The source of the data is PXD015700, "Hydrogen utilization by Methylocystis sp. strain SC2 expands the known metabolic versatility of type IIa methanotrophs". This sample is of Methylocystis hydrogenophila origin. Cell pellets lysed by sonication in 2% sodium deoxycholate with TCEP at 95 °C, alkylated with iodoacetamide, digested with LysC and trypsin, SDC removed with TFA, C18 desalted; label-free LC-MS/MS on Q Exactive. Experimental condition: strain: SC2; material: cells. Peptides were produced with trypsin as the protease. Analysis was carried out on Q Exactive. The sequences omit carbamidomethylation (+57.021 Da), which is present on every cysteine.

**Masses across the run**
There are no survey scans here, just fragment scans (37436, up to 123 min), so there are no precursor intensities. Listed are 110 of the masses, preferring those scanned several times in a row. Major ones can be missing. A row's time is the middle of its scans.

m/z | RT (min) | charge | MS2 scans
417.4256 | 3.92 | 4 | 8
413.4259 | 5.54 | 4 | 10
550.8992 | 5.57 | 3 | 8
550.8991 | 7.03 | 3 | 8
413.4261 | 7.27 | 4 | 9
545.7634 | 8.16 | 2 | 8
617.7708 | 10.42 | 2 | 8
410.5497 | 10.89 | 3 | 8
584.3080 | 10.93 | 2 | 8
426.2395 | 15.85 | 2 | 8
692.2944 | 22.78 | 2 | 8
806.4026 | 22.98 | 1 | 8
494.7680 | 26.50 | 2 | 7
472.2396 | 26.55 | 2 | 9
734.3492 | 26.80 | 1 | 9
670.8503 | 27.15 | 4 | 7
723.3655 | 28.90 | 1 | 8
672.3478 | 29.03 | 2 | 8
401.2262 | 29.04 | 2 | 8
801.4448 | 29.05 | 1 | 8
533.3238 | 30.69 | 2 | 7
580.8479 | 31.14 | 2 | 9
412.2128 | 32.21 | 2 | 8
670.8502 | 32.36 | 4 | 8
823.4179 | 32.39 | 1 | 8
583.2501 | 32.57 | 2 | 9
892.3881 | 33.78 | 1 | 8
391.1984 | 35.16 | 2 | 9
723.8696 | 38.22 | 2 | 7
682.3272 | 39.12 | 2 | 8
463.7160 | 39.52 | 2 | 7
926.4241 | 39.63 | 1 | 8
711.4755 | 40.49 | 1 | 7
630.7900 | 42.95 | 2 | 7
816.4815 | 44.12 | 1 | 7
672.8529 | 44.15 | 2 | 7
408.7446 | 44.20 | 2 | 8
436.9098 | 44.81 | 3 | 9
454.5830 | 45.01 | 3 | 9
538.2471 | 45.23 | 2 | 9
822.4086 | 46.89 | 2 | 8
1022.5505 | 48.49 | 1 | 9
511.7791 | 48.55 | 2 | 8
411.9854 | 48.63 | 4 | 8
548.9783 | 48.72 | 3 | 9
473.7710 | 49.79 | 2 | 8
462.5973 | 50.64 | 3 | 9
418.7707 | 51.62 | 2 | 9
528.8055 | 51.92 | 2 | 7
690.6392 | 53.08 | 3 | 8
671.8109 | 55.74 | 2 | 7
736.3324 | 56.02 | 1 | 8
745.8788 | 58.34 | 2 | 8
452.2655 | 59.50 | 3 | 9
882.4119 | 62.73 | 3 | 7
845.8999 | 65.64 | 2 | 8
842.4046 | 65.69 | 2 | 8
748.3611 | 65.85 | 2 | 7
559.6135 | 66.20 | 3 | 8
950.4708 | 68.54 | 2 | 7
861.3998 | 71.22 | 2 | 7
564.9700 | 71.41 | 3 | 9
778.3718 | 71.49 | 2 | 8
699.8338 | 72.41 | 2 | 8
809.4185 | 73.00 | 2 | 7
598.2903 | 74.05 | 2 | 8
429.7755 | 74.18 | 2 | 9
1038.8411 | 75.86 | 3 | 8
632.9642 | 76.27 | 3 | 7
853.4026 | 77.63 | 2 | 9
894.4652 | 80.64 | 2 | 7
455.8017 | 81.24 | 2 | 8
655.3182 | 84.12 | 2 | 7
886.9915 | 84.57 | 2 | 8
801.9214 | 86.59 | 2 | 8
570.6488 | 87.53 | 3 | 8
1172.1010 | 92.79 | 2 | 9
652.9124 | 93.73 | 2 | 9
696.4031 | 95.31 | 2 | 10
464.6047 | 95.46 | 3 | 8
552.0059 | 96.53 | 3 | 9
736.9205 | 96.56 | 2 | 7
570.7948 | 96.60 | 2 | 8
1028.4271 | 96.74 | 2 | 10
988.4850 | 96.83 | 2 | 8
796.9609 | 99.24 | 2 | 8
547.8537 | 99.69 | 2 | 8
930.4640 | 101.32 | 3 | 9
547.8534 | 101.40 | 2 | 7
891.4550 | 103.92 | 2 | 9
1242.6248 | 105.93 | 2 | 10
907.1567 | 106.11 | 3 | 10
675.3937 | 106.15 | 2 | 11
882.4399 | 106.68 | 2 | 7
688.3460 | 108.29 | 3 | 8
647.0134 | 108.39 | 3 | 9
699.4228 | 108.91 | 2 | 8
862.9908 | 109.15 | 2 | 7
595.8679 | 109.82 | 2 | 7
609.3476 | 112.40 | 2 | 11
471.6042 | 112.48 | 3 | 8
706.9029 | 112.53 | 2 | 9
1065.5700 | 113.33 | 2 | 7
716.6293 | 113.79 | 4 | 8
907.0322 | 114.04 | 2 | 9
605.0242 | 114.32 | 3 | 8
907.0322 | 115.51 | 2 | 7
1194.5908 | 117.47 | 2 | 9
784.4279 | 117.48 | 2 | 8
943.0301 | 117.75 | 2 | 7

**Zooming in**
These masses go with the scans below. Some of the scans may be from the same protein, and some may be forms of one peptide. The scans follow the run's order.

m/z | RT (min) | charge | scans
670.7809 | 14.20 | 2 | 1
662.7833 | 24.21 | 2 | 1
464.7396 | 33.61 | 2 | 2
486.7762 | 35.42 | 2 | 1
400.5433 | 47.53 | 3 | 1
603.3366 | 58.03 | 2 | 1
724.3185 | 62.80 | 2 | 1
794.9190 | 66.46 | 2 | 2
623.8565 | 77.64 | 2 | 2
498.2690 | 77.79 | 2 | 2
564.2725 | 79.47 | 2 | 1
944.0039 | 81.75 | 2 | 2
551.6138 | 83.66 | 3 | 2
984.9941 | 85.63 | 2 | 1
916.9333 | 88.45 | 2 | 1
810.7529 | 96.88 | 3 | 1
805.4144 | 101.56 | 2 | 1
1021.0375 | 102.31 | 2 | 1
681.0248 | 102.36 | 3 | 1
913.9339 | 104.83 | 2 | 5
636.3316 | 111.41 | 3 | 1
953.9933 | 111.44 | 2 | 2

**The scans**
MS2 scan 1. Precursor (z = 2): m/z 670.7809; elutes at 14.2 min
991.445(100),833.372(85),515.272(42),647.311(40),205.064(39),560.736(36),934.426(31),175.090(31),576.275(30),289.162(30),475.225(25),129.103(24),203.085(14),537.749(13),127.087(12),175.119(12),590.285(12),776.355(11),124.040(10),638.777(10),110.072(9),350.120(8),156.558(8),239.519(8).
Hits:
  AMM(ox)GTGEATGENR 0.98
Source protein: Cell division protein FtsZ (ftsZ, A0ABX6EKB3, Methylocystis rosea)
Labelled peaks: y1 at 175.12; y2 at 289.16; y4 at 475.23; y5 at 576.28; y6 at 647.31; y7 at 776.36; y8 at 833.37; y9 at 934.43; y10 at 991.45; b2 at 203.09; b3 at 350.12; y11-H2O 2+ at 560.74; a2 at 175.09; int(M(ox)G) at 205.06

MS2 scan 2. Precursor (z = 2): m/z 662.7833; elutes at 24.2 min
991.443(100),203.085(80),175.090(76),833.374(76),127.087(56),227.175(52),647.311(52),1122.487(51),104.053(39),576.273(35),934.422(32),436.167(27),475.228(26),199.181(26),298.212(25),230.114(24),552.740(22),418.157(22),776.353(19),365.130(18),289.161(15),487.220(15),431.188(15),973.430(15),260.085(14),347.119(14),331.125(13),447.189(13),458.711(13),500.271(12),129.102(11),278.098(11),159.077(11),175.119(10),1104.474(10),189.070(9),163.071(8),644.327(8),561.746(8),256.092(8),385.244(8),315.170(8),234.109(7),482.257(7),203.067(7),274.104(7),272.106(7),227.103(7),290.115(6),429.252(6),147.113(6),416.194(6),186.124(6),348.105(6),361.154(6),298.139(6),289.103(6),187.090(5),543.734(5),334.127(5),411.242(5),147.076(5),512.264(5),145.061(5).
Relative to scan 1, this peptide measures about 16.00 Da lighter. Recurring here: scan 1's y2, y4, y5, y6, y7, y8, y9 and y10. Moved by the same mass: scan 1's b3 to 334.13.
Hits:
  AMMGTGEATGENR 0.99
Source protein: Cell division protein FtsZ (ftsZ, A0ABX6EKB3, Methylocystis rosea)
Labelled peaks: y1 at 175.12; y2 at 289.16; y4 at 475.23; y5 at 576.27; y6 at 647.31; y7 at 776.35; y8 at 833.37; y9 at 934.42; y10 at 991.44; y11 at 1122.49; y11 2+ at 561.75; b2 at 203.09; b3 at 334.13; y9-H2O 2+ at 458.71; y10-H2O at 973.43; y10-H2O 2+ at 487.22; y11-H2O at 1104.47; y11-H2O 2+ at 552.74; a2 at 175.09; int(GT) at 159.08; int(MG) at 189.07; int(ATG) at 230.11; int(MGT-H2O) at 272.11; int(MGT) at 290.12; M immonium at 104.05

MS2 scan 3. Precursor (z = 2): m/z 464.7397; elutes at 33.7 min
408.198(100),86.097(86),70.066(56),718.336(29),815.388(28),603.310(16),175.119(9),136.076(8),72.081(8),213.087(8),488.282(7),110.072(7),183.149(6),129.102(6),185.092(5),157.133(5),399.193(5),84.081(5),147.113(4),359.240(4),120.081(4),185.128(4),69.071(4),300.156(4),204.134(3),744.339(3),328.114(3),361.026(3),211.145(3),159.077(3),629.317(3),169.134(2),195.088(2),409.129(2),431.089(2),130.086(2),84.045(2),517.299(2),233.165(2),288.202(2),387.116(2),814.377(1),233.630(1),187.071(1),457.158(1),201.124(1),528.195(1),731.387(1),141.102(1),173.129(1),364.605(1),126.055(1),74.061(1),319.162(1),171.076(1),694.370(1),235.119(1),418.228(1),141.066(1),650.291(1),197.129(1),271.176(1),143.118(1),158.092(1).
Hits:
  IPDDEALR 0.99
Source protein: Cysteine synthase A (EHO51_06655, A0A3G8M3C0, Methylocystis rosea)
Labelled peaks: y1 at 175.12; y2 at 288.20; y3 at 359.24; y4 at 488.28; y5 at 603.31; y6 at 718.34; y7 at 815.39; y7 2+ at 408.20; b2 at 211.15; y1-NH3 at 158.09; y2-NH3 at 271.18; y7-H2O 2+ at 399.19; a2 at 183.15; int(AL-CO) at 157.13; int(PD-CO) at 185.09; int(AL) at 185.13; int(PD) at 213.09; int(PDD) at 328.11; int(PDDE) at 457.16; int(PDDEA) at 528.20; P immonium at 70.07; E-H2O immonium at 84.05; L/I immonium at 86.10

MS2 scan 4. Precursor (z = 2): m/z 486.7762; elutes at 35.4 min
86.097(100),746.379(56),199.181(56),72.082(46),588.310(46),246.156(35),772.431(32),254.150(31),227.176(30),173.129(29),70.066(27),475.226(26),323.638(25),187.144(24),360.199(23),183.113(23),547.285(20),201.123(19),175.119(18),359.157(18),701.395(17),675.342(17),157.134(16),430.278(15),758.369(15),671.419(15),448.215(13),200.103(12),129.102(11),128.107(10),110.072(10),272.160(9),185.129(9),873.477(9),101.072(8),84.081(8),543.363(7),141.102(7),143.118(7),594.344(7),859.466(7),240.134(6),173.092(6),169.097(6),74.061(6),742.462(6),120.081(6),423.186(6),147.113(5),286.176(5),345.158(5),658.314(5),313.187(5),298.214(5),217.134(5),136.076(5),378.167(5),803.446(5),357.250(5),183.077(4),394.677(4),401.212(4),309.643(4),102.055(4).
Hits:
  VTAIIN(deam)GQR 0.98
Source protein: Addiction module antidote protein, HigA family (higA, A0A3G8M411, Methylocystis rosea)
Labelled peaks: y1 at 175.12; y3 at 360.20; y4 at 475.23; y5 at 588.31; y6 at 701.40; y7 at 772.43; y8 at 873.48; b2 at 201.12; b3 at 272.16; b2-H2O at 183.11; b3-H2O at 254.15; a2 at 173.13; int(AI-CO) at 157.13; int(TA) at 173.09; int(AI) at 185.13; int(II-CO) at 199.18; int(II) at 227.18; int(TAI) at 286.18; int(AII) at 298.21; V immonium at 72.08; T immonium at 74.06; L/I immonium at 86.10; Q immonium at 101.07

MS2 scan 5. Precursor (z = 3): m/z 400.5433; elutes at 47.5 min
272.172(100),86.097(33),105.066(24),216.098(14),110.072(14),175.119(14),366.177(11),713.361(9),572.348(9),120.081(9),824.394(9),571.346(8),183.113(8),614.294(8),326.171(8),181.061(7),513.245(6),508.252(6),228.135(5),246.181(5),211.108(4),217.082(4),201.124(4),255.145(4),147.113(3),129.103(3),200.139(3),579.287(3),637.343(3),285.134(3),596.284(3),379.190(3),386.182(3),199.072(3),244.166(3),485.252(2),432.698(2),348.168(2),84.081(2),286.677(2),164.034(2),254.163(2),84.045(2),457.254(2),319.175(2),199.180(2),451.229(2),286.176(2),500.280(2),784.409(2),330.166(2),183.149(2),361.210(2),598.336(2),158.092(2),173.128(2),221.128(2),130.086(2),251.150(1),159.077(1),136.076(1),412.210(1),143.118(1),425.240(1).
Hits:
  SQVTFHLDPR 0.99
Source protein: ABC transporter substrate-binding protein (F7D13_10320, A0ABX6ER32, Methylocystis rosea)
Labelled peaks: y1 at 175.12; y2 at 272.17; y4 at 500.28; y5 at 637.34; y5 2+ at 319.18; y6 at 784.41; b2 at 216.10; y1-NH3 at 158.09; y2-H2O at 254.16; y2-NH3 at 255.15; b2-NH3 at 199.07; int(VT-CO) at 173.13; int(VT-H2O) at 183.11; int(QV-CO) at 200.14; int(VT) at 201.12; int(QV) at 228.14; int(HL) at 251.15; int(FH) at 285.13; int(LDP) at 326.17; int(HLD) at 366.18; int(TFH) at 386.18; int(VTFH) at 485.25; int(FHLD) at 513.25; Q-NH3 immonium at 84.05; L/I immonium at 86.10; H immonium at 110.07; F immonium at 120.08

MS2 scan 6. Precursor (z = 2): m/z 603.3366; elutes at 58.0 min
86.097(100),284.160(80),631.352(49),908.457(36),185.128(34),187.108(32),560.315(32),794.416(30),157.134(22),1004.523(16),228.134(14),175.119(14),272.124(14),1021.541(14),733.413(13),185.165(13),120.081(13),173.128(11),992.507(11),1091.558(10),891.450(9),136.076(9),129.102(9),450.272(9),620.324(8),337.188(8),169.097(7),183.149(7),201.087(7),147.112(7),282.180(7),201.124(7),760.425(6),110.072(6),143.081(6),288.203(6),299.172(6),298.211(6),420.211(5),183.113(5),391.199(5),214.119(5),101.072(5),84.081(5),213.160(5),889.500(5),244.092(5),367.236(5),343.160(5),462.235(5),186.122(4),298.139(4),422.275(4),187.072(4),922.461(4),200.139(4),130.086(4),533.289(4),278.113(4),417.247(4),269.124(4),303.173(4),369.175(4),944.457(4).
Hits:
  LALNYAGSLQR 0.99
Source protein: ABC transporter substrate-binding protein (F7D13_10320, A0ABX6ER32, Methylocystis rosea)
Labelled peaks: y1 at 175.12; y5 at 560.32; y6 at 631.35; y7 at 794.42; y8 at 908.46; y9 at 1021.54; b2 at 185.13; b3 at 298.21; y9-NH3 at 1004.52; a2 at 157.13; int(SL-CO) at 173.13; int(SL-H2O) at 183.11; int(LN-CO) at 200.14; int(SL) at 201.12; int(LN) at 228.13; int(NY) at 278.11; int(ALN) at 299.17; int(LNY) at 391.20; int(ALNY) at 462.24; L/I immonium at 86.10; Q immonium at 101.07; Y immonium at 136.08

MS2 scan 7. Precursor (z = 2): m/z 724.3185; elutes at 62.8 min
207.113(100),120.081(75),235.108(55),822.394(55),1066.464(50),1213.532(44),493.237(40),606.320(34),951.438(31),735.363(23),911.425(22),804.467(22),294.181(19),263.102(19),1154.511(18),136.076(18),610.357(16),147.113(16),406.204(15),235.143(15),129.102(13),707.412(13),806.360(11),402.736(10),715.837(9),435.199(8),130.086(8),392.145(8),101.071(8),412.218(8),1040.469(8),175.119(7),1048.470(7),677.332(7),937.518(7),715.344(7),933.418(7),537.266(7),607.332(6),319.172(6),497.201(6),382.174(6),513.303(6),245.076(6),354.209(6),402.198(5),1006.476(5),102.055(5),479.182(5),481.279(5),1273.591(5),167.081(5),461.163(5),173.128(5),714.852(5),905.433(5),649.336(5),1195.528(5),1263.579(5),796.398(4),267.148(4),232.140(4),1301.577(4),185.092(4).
Hits:
  SFFDESELSSSGR 0.99
Source protein: ABC transporter substrate-binding protein (F7D13_10320, A0ABX6ER32, Methylocystis rosea)
Labelled peaks: y1 at 175.12; y2 at 232.14; y3 at 319.17; y4 at 406.20; y5 at 493.24; y6 at 606.32; y7 at 735.36; y8 at 822.39; y9 at 951.44; y10 at 1066.46; y11 at 1213.53; b2 at 235.11; b3 at 382.17; b4 at 497.20; y9-H2O at 933.42; y11-H2O at 1195.53; a2 at 207.11; int(DE) at 245.08; int(FD) at 263.10; int(FDE) at 392.15; E immonium at 102.06; F immonium at 120.08

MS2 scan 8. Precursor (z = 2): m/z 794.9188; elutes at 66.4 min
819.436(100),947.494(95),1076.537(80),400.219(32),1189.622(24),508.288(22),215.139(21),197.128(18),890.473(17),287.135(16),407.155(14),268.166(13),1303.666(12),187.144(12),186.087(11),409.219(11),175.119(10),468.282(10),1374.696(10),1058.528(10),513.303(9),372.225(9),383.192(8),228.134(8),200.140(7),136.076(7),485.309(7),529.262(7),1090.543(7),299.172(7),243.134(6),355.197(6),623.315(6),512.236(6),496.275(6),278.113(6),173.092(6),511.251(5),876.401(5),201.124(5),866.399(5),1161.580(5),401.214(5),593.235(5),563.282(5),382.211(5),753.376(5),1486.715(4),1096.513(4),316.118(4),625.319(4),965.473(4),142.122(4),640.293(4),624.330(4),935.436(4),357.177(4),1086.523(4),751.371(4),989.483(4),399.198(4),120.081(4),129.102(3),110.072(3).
Hits:
  ITANLEGAPVDVAYR 0.99
Source protein: Cysteine synthase A (EHO51_06655, A0A3G8M3C0, Methylocystis rosea)
Labelled peaks: y1 at 175.12; y3 at 409.22; y4 at 508.29; y5 at 623.32; y7 at 819.44; y8 at 890.47; y9 at 947.49; y10 at 1076.54; y11 at 1189.62; y12 at 1303.67; y13 at 1374.70; b2 at 215.14; b4 at 400.22; b5 at 513.30; y7-H2O 2+ at 401.21; y10-H2O at 1058.53; b2-H2O at 197.13; b3-H2O at 268.17; b4-H2O at 382.21; b4-NH3 at 383.19; b5-NH3 at 496.28; b6-H2O at 624.33; b6-NH3 at 625.32; b8-NH3 at 753.38; a2 at 187.14; a4 at 372.23; a5 at 485.31; int(TA) at 173.09; int(AN) at 186.09; int(NL-CO) at 200.14; int(NL) at 228.13; int(LE) at 243.13; int(TAN) at 287.14; int(ANL) at 299.17; int(NLE) at 357.18; Y immonium at 136.08

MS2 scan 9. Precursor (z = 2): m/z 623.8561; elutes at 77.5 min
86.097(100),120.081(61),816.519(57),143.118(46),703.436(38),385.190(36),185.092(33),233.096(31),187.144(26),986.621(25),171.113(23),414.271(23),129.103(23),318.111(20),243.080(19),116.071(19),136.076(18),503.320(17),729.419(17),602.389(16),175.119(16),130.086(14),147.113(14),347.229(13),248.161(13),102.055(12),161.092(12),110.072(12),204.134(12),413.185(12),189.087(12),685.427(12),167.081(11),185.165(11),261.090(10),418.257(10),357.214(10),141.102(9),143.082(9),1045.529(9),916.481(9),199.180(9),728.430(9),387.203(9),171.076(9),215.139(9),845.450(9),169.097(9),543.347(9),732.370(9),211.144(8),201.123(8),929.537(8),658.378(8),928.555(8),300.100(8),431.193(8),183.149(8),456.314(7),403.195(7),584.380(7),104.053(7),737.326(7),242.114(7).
Hits:
  EMGILTVGVVTK 0.99
Source protein: Cell division protein FtsZ (ftsZ, A0ABX6EKB3, Methylocystis rosea)
Labelled peaks: y1 at 147.11; y2 at 248.16; y3 at 347.23; y5 at 503.32; y6 at 602.39; y7 at 703.44; y8 at 816.52; y10 at 986.62; b2 at 261.09; b3 at 318.11; b4 at 431.19; y1-H2O at 129.10; y1-NH3 at 130.09; y6-H2O at 584.38; y7-H2O at 685.43; b2-H2O at 243.08; b3-H2O at 300.10; b4-H2O at 413.19; a1 at 102.06; a2 at 233.10; int(GI-CO) at 143.12; int(GI) at 171.11; int(LT-CO) at 187.14; int(TV) at 201.12; int(LT) at 215.14; int(TVGV) at 357.21; L/I immonium at 86.10; M immonium at 104.05

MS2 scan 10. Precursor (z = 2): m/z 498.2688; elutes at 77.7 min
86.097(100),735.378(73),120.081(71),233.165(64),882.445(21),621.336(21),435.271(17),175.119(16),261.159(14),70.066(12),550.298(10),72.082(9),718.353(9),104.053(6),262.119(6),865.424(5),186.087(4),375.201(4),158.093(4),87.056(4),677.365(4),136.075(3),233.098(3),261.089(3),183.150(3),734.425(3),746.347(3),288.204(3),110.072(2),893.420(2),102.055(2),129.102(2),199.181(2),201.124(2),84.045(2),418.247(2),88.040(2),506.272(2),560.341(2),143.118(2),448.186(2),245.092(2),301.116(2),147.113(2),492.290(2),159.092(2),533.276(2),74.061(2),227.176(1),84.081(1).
Hits:
  LFNADFLR 0.99
Source protein: Cysteine synthase A (EHO51_06655, A0A3G8M3C0, Methylocystis rosea)
Labelled peaks: y1 at 175.12; y2 at 288.20; y3 at 435.27; y4 at 550.30; y5 at 621.34; y6 at 735.38; y7 at 882.45; b2 at 261.16; b3 at 375.20; y1-NH3 at 158.09; y3-NH3 at 418.25; y4-NH3 at 533.28; y6-NH3 at 718.35; y7-NH3 at 865.42; a2 at 233.17; int(NA) at 186.09; int(FN) at 262.12; int(NAD) at 301.12; L/I immonium at 86.10; N immonium at 87.06; D immonium at 88.04; F immonium at 120.08

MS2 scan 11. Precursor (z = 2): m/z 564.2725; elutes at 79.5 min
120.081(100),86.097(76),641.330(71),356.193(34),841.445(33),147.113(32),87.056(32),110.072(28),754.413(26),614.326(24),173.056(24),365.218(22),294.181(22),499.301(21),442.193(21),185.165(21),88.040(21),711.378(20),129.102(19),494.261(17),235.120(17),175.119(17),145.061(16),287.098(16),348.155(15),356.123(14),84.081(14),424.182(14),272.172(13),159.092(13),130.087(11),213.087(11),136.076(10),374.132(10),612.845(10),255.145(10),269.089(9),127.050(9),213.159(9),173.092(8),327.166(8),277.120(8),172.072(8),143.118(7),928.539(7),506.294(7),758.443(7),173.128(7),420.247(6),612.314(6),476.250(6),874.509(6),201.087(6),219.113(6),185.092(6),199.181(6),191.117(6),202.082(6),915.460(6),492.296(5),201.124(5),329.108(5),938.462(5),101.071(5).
Hits:
  DGNSLFEAFK 0.99
Source protein: ABC transporter substrate-binding protein (F7D13_10320, A0ABX6ER32, Methylocystis rosea)
Labelled peaks: y1 at 147.11; y2 at 294.18; y3 at 365.22; y4 at 494.26; y5 at 641.33; y6 at 754.41; y7 at 841.45; b2 at 173.06; b3 at 287.10; b4 at 374.13; y1-H2O at 129.10; y1-NH3 at 130.09; y4-H2O at 476.25; y8-NH3 at 938.46; b3-H2O at 269.09; b4-H2O at 356.12; a1 at 88.04; a2 at 145.06; int(GN) at 172.07; int(SL-CO) at 173.13; int(AF-CO) at 191.12; int(EA) at 201.09; int(SL) at 201.12; int(NS) at 202.08; int(AF) at 219.11; int(FE) at 277.12; int(FEA) at 348.16; K-NH3 immonium at 84.08; L/I immonium at 86.10; N immonium at 87.06; F immonium at 120.08
Another precursor seems to contribute: ATPHIVALAHITGGGFPDNLPR, 4+, precursor 564.31. Ions: b2 at 173.09; y1 at 175.12; y2 at 272.17; y4 at 499.30; y5 at 614.33; y6 at 711.38; b9 at 874.51

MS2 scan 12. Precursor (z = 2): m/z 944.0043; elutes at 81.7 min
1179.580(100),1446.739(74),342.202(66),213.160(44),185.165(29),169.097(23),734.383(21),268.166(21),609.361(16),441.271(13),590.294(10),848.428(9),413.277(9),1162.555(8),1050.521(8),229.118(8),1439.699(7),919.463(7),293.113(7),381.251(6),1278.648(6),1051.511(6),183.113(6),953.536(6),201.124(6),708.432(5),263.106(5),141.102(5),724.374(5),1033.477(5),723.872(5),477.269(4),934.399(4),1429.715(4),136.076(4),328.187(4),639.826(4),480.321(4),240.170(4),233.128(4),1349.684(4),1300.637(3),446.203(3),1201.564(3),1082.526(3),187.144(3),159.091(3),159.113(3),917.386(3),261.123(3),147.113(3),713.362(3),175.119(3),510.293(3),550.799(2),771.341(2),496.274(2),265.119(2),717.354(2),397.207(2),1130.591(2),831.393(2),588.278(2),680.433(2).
Hits:
  LVEVPAVPYANPNNYVK 0.99
Source protein: Cysteine synthase A (EHO51_06655, A0A3G8M3C0, Methylocystis rosea)
Labelled peaks: y1 at 147.11; y6 at 734.38; y7 at 848.43; y8 at 919.46; y9 at 1082.53; y10 at 1179.58; y10 2+ at 590.29; y11 at 1278.65; y11 2+ at 639.83; y12 at 1349.68; y13 at 1446.74; y13 2+ at 723.87; b2 at 213.16; b3 at 342.20; b4 at 441.27; b6 at 609.36; b7 at 708.43; y6-NH3 at 717.35; y7-NH3 at 831.39; y10-NH3 at 1162.56; y13-NH3 at 1429.72; a2 at 185.17; a4 at 413.28; a7 at 680.43; int(PA-CO) at 141.10; int(PA) at 169.10; int(VE-CO) at 201.12; int(VE) at 229.12; int(PY-CO) at 233.13; int(PY) at 261.12; int(VPA) at 268.17; int(VEV) at 328.19; int(EVPA) at 397.21; int(PYAN) at 446.20; int(PNNYV) at 588.28; Y immonium at 136.08; y13 2+ M+1 at 724.37

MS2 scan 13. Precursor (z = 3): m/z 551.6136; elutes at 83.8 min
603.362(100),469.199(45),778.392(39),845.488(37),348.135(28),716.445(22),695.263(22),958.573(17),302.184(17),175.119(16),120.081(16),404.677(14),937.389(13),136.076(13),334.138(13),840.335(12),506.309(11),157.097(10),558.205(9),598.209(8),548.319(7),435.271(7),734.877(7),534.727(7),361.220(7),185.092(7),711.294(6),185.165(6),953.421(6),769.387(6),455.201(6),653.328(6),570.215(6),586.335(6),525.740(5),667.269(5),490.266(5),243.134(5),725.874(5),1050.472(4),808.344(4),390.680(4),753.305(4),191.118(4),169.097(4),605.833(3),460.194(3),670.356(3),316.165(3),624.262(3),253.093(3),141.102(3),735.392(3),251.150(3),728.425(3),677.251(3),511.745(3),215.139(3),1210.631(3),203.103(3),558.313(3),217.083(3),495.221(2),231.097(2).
Hits:
  PSEEDHLEIPAFLR 0.99
Source protein: Cell division protein FtsZ (ftsZ, A0ABX6EKB3, Methylocystis rosea)
Labelled peaks: y1 at 175.12; y3 at 435.27; y4 at 506.31; y5 at 603.36; y5 2+ at 302.18; y6 at 716.45; y7 at 845.49; y8 at 958.57; y9 2+ at 548.32; y10 2+ at 605.83; y11 2+ at 670.36; y12 2+ at 734.88; y13 2+ at 778.39; b2 at 185.09; b5 at 558.21; b6 at 695.26; b6 2+ at 348.14; b7 at 808.34; b7 2+ at 404.68; b8 at 937.39; b8 2+ at 469.20; b9 at 1050.47; b9 2+ at 525.74; y5-NH3 at 586.34; y12-H2O 2+ at 725.87; y13-H2O 2+ at 769.39; b6-H2O at 677.25; b8-H2O 2+ at 460.19; a2 at 157.10; a6 at 667.27; int(PA-CO) at 141.10; int(PA) at 169.10; int(LE-CO) at 215.14; int(SE) at 217.08; int(LE) at 243.13; int(HL) at 251.15; int(DH) at 253.09; int(PAF) at 316.17; int(EDHL) at 495.22; F immonium at 120.08

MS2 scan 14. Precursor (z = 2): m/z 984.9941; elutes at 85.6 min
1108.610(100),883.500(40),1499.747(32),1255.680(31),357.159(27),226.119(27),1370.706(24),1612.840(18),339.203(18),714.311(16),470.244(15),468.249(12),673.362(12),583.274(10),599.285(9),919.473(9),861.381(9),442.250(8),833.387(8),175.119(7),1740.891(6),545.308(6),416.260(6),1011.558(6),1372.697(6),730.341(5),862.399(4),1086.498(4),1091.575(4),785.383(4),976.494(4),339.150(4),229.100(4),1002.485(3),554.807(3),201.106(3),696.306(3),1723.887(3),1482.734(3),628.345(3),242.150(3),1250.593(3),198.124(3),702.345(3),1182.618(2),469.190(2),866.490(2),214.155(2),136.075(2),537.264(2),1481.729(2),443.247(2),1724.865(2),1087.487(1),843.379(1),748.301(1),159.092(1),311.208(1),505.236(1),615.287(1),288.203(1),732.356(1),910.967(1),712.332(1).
Hits:
  MPQIEDFPQPIQEQLR 0.99
Source protein: Cell division protein FtsZ (ftsZ, A0ABX6EKB3, Methylocystis rosea)
Labelled peaks: y1 at 175.12; y2 at 288.20; y3 at 416.26; y4 at 545.31; y5 at 673.36; y7 at 883.50; y8 at 1011.56; y9 at 1108.61; y9 2+ at 554.81; y10 at 1255.68; y10 2+ at 628.35; y11 at 1370.71; y12 at 1499.75; y13 at 1612.84; y14 at 1740.89; y15 2+ at 919.47; b2 at 229.10; b3 at 357.16; b4 at 470.24; b5 at 599.29; b6 at 714.31; b7 at 861.38; b9 at 1086.50; y9-NH3 at 1091.58; y12-H2O at 1481.73; y12-NH3 at 1482.73; y15-NH3 2+ at 910.97; b3-H2O at 339.15; b6-H2O at 696.31; a2 at 201.11; a4 at 442.25; a7 at 833.39; int(PQ-CO) at 198.12; int(QI-CO) at 214.16; int(PQ) at 226.12; int(QI) at 242.15; int(PQI) at 339.20; int(PQIE) at 468.25; int(PQIED) at 583.27; int(PQIEDF) at 730.34

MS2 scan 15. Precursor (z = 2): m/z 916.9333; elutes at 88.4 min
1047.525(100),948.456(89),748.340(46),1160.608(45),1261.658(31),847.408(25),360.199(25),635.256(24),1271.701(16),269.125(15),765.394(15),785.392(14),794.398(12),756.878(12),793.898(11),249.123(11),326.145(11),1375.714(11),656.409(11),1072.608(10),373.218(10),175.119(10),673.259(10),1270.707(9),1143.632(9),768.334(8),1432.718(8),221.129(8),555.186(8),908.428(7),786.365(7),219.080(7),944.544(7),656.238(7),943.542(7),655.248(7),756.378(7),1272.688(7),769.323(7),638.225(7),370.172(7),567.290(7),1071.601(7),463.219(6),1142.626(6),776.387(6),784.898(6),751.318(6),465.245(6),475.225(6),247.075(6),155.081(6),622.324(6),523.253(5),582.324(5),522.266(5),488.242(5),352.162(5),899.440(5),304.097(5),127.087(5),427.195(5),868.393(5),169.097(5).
Hits:
  DMGPGNTIVTVLCDGGAR 0.99
Source protein: a variant or close relative of Cysteine synthase A (EHO51_06655, A0A3G8M3C0, Methylocystis rosea)
Labelled peaks: y1 at 175.12; y4 at 360.20; y5 at 475.23; y6 at 635.26; y7 at 748.34; y8 at 847.41; y9 at 948.46; y10 at 1047.53; y11 at 1160.61; y12 at 1261.66; y14 at 1432.72; y15 2+ at 765.39; y16 2+ at 793.90; b2 at 247.08; b3 at 304.10; b7 at 673.26; y12-H2O 2+ at 622.32; y15-H2O 2+ at 756.38; y15-NH3 2+ at 756.88; y16-H2O 2+ at 784.90; y16-NH3 2+ at 785.39; b6-NH3 at 555.19; b7-H2O at 655.25; b7-NH3 at 656.24; b8-H2O at 768.33; b8-NH3 at 769.32; b9-NH3 at 868.39; a2 at 219.08; prec-NH3 2+ at 908.43; int(GP-CO) at 127.09; int(GP) at 155.08; int(PGN) at 269.13; int(GPGN) at 326.15; int(PGNT) at 370.17; int(PGNTIV) at 582.32; y16 2+ M+1 at 794.40
Another precursor seems to contribute: TFVDVGAAQGMVPVTIAR, 2+, precursor 916.49. Ions: b2 at 249.12; b4 at 463.22; y6 at 656.41; y9 at 943.54; y10 at 1071.60

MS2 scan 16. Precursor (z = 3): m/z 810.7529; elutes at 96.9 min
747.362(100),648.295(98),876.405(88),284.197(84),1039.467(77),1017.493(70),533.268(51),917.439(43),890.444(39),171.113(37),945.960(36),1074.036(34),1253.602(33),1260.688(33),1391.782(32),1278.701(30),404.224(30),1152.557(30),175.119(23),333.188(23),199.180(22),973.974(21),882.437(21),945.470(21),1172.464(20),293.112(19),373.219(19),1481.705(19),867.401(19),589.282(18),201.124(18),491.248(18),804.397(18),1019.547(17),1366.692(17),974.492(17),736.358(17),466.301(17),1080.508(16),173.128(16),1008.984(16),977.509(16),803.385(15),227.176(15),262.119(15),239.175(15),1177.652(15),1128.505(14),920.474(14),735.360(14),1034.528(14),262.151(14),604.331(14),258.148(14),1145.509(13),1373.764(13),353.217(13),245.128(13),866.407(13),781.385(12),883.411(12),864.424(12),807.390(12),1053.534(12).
Hits:
  GLLISITGGHDLTLYEVDEAASR 0.99
Source protein: Cell division protein FtsZ (ftsZ, A0ABX6EKB3, Methylocystis rosea)
Labelled peaks: y1 at 175.12; y2 at 262.15; y3 at 333.19; y4 at 404.22; y5 at 533.27; y6 at 648.30; y7 at 747.36; y8 at 876.41; y9 at 1039.47; y10 at 1152.56; y11 at 1253.60; y12 at 1366.69; y13 at 1481.71; y17 2+ at 917.44; y18 2+ at 973.97; y19 2+ at 1017.49; y20 2+ at 1074.04; b2 at 171.11; b3 at 284.20; b12 at 1177.65; b13 at 1278.70; b14 at 1391.78; y2-NH3 at 245.13; y19-NH3 2+ at 1008.98; b5-H2O at 466.30; b13-H2O at 1260.69; b14-H2O at 1373.76; int(IS-CO) at 173.13; int(LL-CO) at 199.18; int(IS) at 201.12; int(LL) at 227.18; int(YE) at 293.11

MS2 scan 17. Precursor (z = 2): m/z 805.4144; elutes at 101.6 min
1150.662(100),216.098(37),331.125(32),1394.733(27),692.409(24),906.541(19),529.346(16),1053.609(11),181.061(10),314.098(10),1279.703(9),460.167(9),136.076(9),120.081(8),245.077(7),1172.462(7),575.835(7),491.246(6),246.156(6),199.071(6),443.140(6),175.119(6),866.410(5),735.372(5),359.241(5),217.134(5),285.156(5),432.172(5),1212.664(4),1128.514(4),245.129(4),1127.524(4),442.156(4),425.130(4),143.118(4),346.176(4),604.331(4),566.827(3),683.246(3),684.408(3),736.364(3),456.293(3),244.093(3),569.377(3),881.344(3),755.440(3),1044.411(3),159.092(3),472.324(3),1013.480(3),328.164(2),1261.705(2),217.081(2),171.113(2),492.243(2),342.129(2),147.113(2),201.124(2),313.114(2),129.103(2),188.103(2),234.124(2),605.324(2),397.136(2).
Hits:
  SQDEPFTLYGLIAR 0.99
Source protein: ABC transporter substrate-binding protein (F7D13_10320, A0ABX6ER32, Methylocystis rosea)
Labelled peaks: y1 at 175.12; y2 at 246.16; y3 at 359.24; y4 at 472.32; y5 at 529.35; y6 at 692.41; y8 at 906.54; y9 at 1053.61; y10 at 1150.66; y10 2+ at 575.84; y11 at 1279.70; y12 at 1394.73; b2 at 216.10; b3 at 331.13; b4 at 460.17; y10-H2O 2+ at 566.83; y11-H2O at 1261.71; b2-NH3 at 199.07; b3-H2O at 313.11; b3-NH3 at 314.10; b4-H2O at 442.16; b4-NH3 at 443.14; a2 at 188.10; a4 at 432.17; int(GL-CO) at 143.12; int(GL) at 171.11; int(DE-CO) at 217.08; int(PF-CO) at 217.13; int(QD) at 244.09; int(DE) at 245.08; int(PF) at 245.13; int(PFT-H2O) at 328.16; int(DEP) at 342.13; int(PFT) at 346.18; F immonium at 120.08; Y immonium at 136.08

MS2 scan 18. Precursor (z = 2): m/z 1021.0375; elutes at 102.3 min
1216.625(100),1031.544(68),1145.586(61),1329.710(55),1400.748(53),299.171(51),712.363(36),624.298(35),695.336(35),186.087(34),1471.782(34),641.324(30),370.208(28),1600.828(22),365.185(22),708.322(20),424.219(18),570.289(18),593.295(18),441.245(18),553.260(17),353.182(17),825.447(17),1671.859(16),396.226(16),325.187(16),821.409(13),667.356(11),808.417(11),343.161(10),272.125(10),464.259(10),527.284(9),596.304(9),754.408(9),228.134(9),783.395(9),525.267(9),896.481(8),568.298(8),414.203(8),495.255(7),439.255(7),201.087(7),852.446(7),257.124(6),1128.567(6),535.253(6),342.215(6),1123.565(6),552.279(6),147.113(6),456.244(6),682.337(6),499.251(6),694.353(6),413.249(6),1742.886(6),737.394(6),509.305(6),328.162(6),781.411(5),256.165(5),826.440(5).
Hits:
  ANLAAEAAIANPLLDEVSMK 0.98
Source protein: Cell division protein FtsZ (ftsZ, A0ABX6EKB3, Methylocystis rosea)
Labelled peaks: y1 at 147.11; y3 at 365.19; y5 at 593.30; y6 at 708.32; y7 at 821.41; y9 at 1031.54; y10 at 1145.59; y11 at 1216.63; y12 at 1329.71; y13 at 1400.75; y14 at 1471.78; y15 at 1600.83; y16 at 1671.86; y17 at 1742.89; b2 at 186.09; b3 at 299.17; b4 at 370.21; b5 at 441.25; b6 at 570.29; b7 at 641.32; b8 at 712.36; b9 at 825.45; b10 at 896.48; y10-NH3 at 1128.57; b4-NH3 at 353.18; b5-NH3 at 424.22; b6-H2O at 552.28; b6-NH3 at 553.26; b7-NH3 at 624.30; b8-H2O at 694.35; b8-NH3 at 695.34; b9-NH3 at 808.42; a4 at 342.22; a5 at 413.25; int(AE) at 201.09; int(NL) at 228.13; int(LAA) at 256.17; int(AAE) at 272.13; int(NPL) at 325.19; int(AAEA) at 343.16; int(IANP) at 396.23; int(PLLD) at 439.26; int(PLLDE) at 568.30

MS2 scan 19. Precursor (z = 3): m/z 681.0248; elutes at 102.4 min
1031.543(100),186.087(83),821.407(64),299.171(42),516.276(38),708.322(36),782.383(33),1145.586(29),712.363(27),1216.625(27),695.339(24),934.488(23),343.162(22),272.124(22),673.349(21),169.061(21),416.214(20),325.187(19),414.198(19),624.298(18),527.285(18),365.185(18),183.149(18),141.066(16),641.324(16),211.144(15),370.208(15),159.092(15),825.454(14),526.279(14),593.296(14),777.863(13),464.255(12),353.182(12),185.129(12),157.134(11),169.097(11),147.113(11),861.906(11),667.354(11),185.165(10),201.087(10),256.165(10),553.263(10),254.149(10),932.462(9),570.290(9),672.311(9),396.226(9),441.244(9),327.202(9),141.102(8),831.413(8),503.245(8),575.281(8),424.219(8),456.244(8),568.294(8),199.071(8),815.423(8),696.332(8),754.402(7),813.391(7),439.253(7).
The same neutral mass as scan 18, at another charge and at about the same time. Shared peaks include scan 18's y1, y3, y5, y6, y7, y9, y10 and y11.
Hits:
  ANLAAEAAIANPLLDEVSMK 0.99
Source protein: Cell division protein FtsZ (ftsZ, A0ABX6EKB3, Methylocystis rosea)
Labelled peaks: y1 at 147.11; y3 at 365.19; y4 at 464.26; y5 at 593.30; y6 at 708.32; y7 at 821.41; y8 at 934.49; y9 at 1031.54; y9 2+ at 516.28; y10 at 1145.59; y11 at 1216.63; b2 at 186.09; b3 at 299.17; b4 at 370.21; b5 at 441.24; b6 at 570.29; b7 at 641.32; b8 at 712.36; b9 at 825.45; y5-H2O at 575.28; b2-NH3 at 169.06; b4-NH3 at 353.18; b5-NH3 at 424.22; b6-NH3 at 553.26; b7-NH3 at 624.30; b8-NH3 at 695.34; int(LA-CO) at 157.13; int(PL-CO) at 183.15; int(LA) at 185.13; int(AE) at 201.09; int(PL) at 211.14; int(LAA) at 256.17; int(AAE) at 272.12; int(NPL) at 325.19; int(AAIA) at 327.20; int(AAEA) at 343.16; int(IANP) at 396.23; int(PLLD) at 439.25; int(PLLDE) at 568.29

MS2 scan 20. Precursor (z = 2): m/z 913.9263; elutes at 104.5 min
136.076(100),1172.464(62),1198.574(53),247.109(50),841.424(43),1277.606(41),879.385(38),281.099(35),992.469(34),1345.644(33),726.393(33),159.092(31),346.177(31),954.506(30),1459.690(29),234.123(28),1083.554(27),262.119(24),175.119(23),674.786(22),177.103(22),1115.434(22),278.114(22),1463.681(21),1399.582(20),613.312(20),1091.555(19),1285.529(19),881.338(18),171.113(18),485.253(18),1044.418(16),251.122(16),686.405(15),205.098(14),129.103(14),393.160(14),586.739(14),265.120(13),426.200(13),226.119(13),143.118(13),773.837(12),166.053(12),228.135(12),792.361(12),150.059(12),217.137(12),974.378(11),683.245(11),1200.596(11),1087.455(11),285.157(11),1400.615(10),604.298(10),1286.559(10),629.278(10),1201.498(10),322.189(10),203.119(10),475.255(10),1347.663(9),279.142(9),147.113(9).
Hits:
  GFYNFDEIDIQYFR 0.99
Source protein: ABC transporter substrate-binding protein (F7D13_10320, A0ABX6ER32, Methylocystis rosea)
Labelled peaks: y1 at 175.12; y2 at 322.19; y3 at 485.25; y4 at 613.31; y5 at 726.39; y6 at 841.42; y7 at 954.51; y8 at 1083.55; y9 at 1198.57; y10 at 1345.64; y11 at 1459.69; b2 at 205.10; b5 at 629.28; a2 at 177.10; Y immonium at 136.08
Another precursor seems to contribute: YTVWGEVISGMENVDK, 2+, precursor 913.93. Ions: y1 at 147.11; b2 at 265.12; y4 at 475.26; y5 at 604.30; y7 at 792.36; y8 at 879.39; y9 at 992.47; y12 at 1277.61; y13 at 1463.68

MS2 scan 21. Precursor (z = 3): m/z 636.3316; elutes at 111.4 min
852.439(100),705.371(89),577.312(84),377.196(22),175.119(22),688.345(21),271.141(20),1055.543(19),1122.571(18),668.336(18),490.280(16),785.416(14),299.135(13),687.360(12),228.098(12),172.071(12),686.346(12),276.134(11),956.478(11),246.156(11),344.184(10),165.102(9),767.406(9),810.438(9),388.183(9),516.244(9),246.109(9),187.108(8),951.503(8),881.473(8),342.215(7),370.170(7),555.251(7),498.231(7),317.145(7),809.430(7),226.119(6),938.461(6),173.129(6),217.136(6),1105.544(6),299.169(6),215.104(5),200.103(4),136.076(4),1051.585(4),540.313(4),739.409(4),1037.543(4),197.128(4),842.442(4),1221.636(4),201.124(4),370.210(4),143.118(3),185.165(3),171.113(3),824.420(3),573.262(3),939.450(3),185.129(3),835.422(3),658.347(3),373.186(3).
Hits: unidentified

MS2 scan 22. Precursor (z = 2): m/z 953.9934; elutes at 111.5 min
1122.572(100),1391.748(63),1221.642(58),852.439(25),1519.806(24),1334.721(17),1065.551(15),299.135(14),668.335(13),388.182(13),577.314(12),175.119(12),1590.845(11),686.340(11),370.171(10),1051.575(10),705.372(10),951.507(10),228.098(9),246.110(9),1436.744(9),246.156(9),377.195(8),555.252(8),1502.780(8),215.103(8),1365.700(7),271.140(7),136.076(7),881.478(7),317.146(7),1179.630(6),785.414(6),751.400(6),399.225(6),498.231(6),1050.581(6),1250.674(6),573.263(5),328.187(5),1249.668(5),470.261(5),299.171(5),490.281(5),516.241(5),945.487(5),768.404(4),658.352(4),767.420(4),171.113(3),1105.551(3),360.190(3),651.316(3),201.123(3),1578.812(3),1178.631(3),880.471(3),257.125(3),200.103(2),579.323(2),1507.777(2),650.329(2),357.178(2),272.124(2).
Hits: unassigned

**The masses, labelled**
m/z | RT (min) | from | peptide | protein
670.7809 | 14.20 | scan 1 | AMM(ox)GTGEATGENR | ftsZ
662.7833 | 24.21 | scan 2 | AMMGTGEATGENR | ftsZ
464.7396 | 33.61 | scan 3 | IPDDEALR | Cysteine synthase A (A0A3G8M3C0)
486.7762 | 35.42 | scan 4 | VTAIIN(deam)GQR | higA
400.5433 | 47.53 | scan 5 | SQVTFHLDPR | ABC transporter substrate-binding protein (A0ABX6ER32)
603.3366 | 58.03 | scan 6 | LALNYAGSLQR | ABC transporter substrate-binding protein (A0ABX6ER32)
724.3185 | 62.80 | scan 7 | SFFDESELSSSGR | ABC transporter substrate-binding protein (A0ABX6ER32)
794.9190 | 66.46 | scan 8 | ITANLEGAPVDVAYR | Cysteine synthase A (A0A3G8M3C0)
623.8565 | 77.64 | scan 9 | EMGILTVGVVTK | ftsZ
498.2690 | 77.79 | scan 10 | LFNADFLR | Cysteine synthase A (A0A3G8M3C0)
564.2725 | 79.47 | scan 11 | DGNSLFEAFK | ABC transporter substrate-binding protein (A0ABX6ER32)
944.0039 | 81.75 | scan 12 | LVEVPAVPYANPNNYVK | Cysteine synthase A (A0A3G8M3C0)
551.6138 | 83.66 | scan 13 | PSEEDHLEIPAFLR | ftsZ
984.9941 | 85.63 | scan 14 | MPQIEDFPQPIQEQLR | ftsZ
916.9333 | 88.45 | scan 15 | DMGPGNTIVTVLCDGGAR | a variant or close relative of Cysteine synthase A (A0A3G8M3C0)
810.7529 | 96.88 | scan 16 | GLLISITGGHDLTLYEVDEAASR | ftsZ
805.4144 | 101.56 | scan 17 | SQDEPFTLYGLIAR | ABC transporter substrate-binding protein (A0ABX6ER32)
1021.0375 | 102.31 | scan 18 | ANLAAEAAIANPLLDEVSMK | ftsZ
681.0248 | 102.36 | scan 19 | ANLAAEAAIANPLLDEVSMK | ftsZ
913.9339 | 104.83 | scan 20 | GFYNFDEIDIQYFR | ABC transporter substrate-binding protein (A0ABX6ER32)
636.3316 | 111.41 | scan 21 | unknown | -
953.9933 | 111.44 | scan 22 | unknown | -

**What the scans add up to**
- Scans 1, 2, 9, 13, 14, 16, 18 and 19: 6 peptides of Cell division protein FtsZ (ftsZ, A0ABX6EKB3, Methylocystis rosea). These scans cover residues 126-137, 227-259, 263-285, 426-441 and 526-539 of its 544 residues.
- Scans 3, 8, 10, 12 and 15: 5 peptides of Cysteine synthase A (EHO51_06655, A0A3G8M3C0, Methylocystis rosea) or of its close relatives.
- Scans 5, 6, 7, 11, 17 and 20: 6 peptides of ABC transporter substrate-binding protein (F7D13_10320, A0ABX6ER32, Methylocystis rosea). These scans cover residues 103-116, 125-134, 256-279, 365-377 and 458-468 of its 609 residues.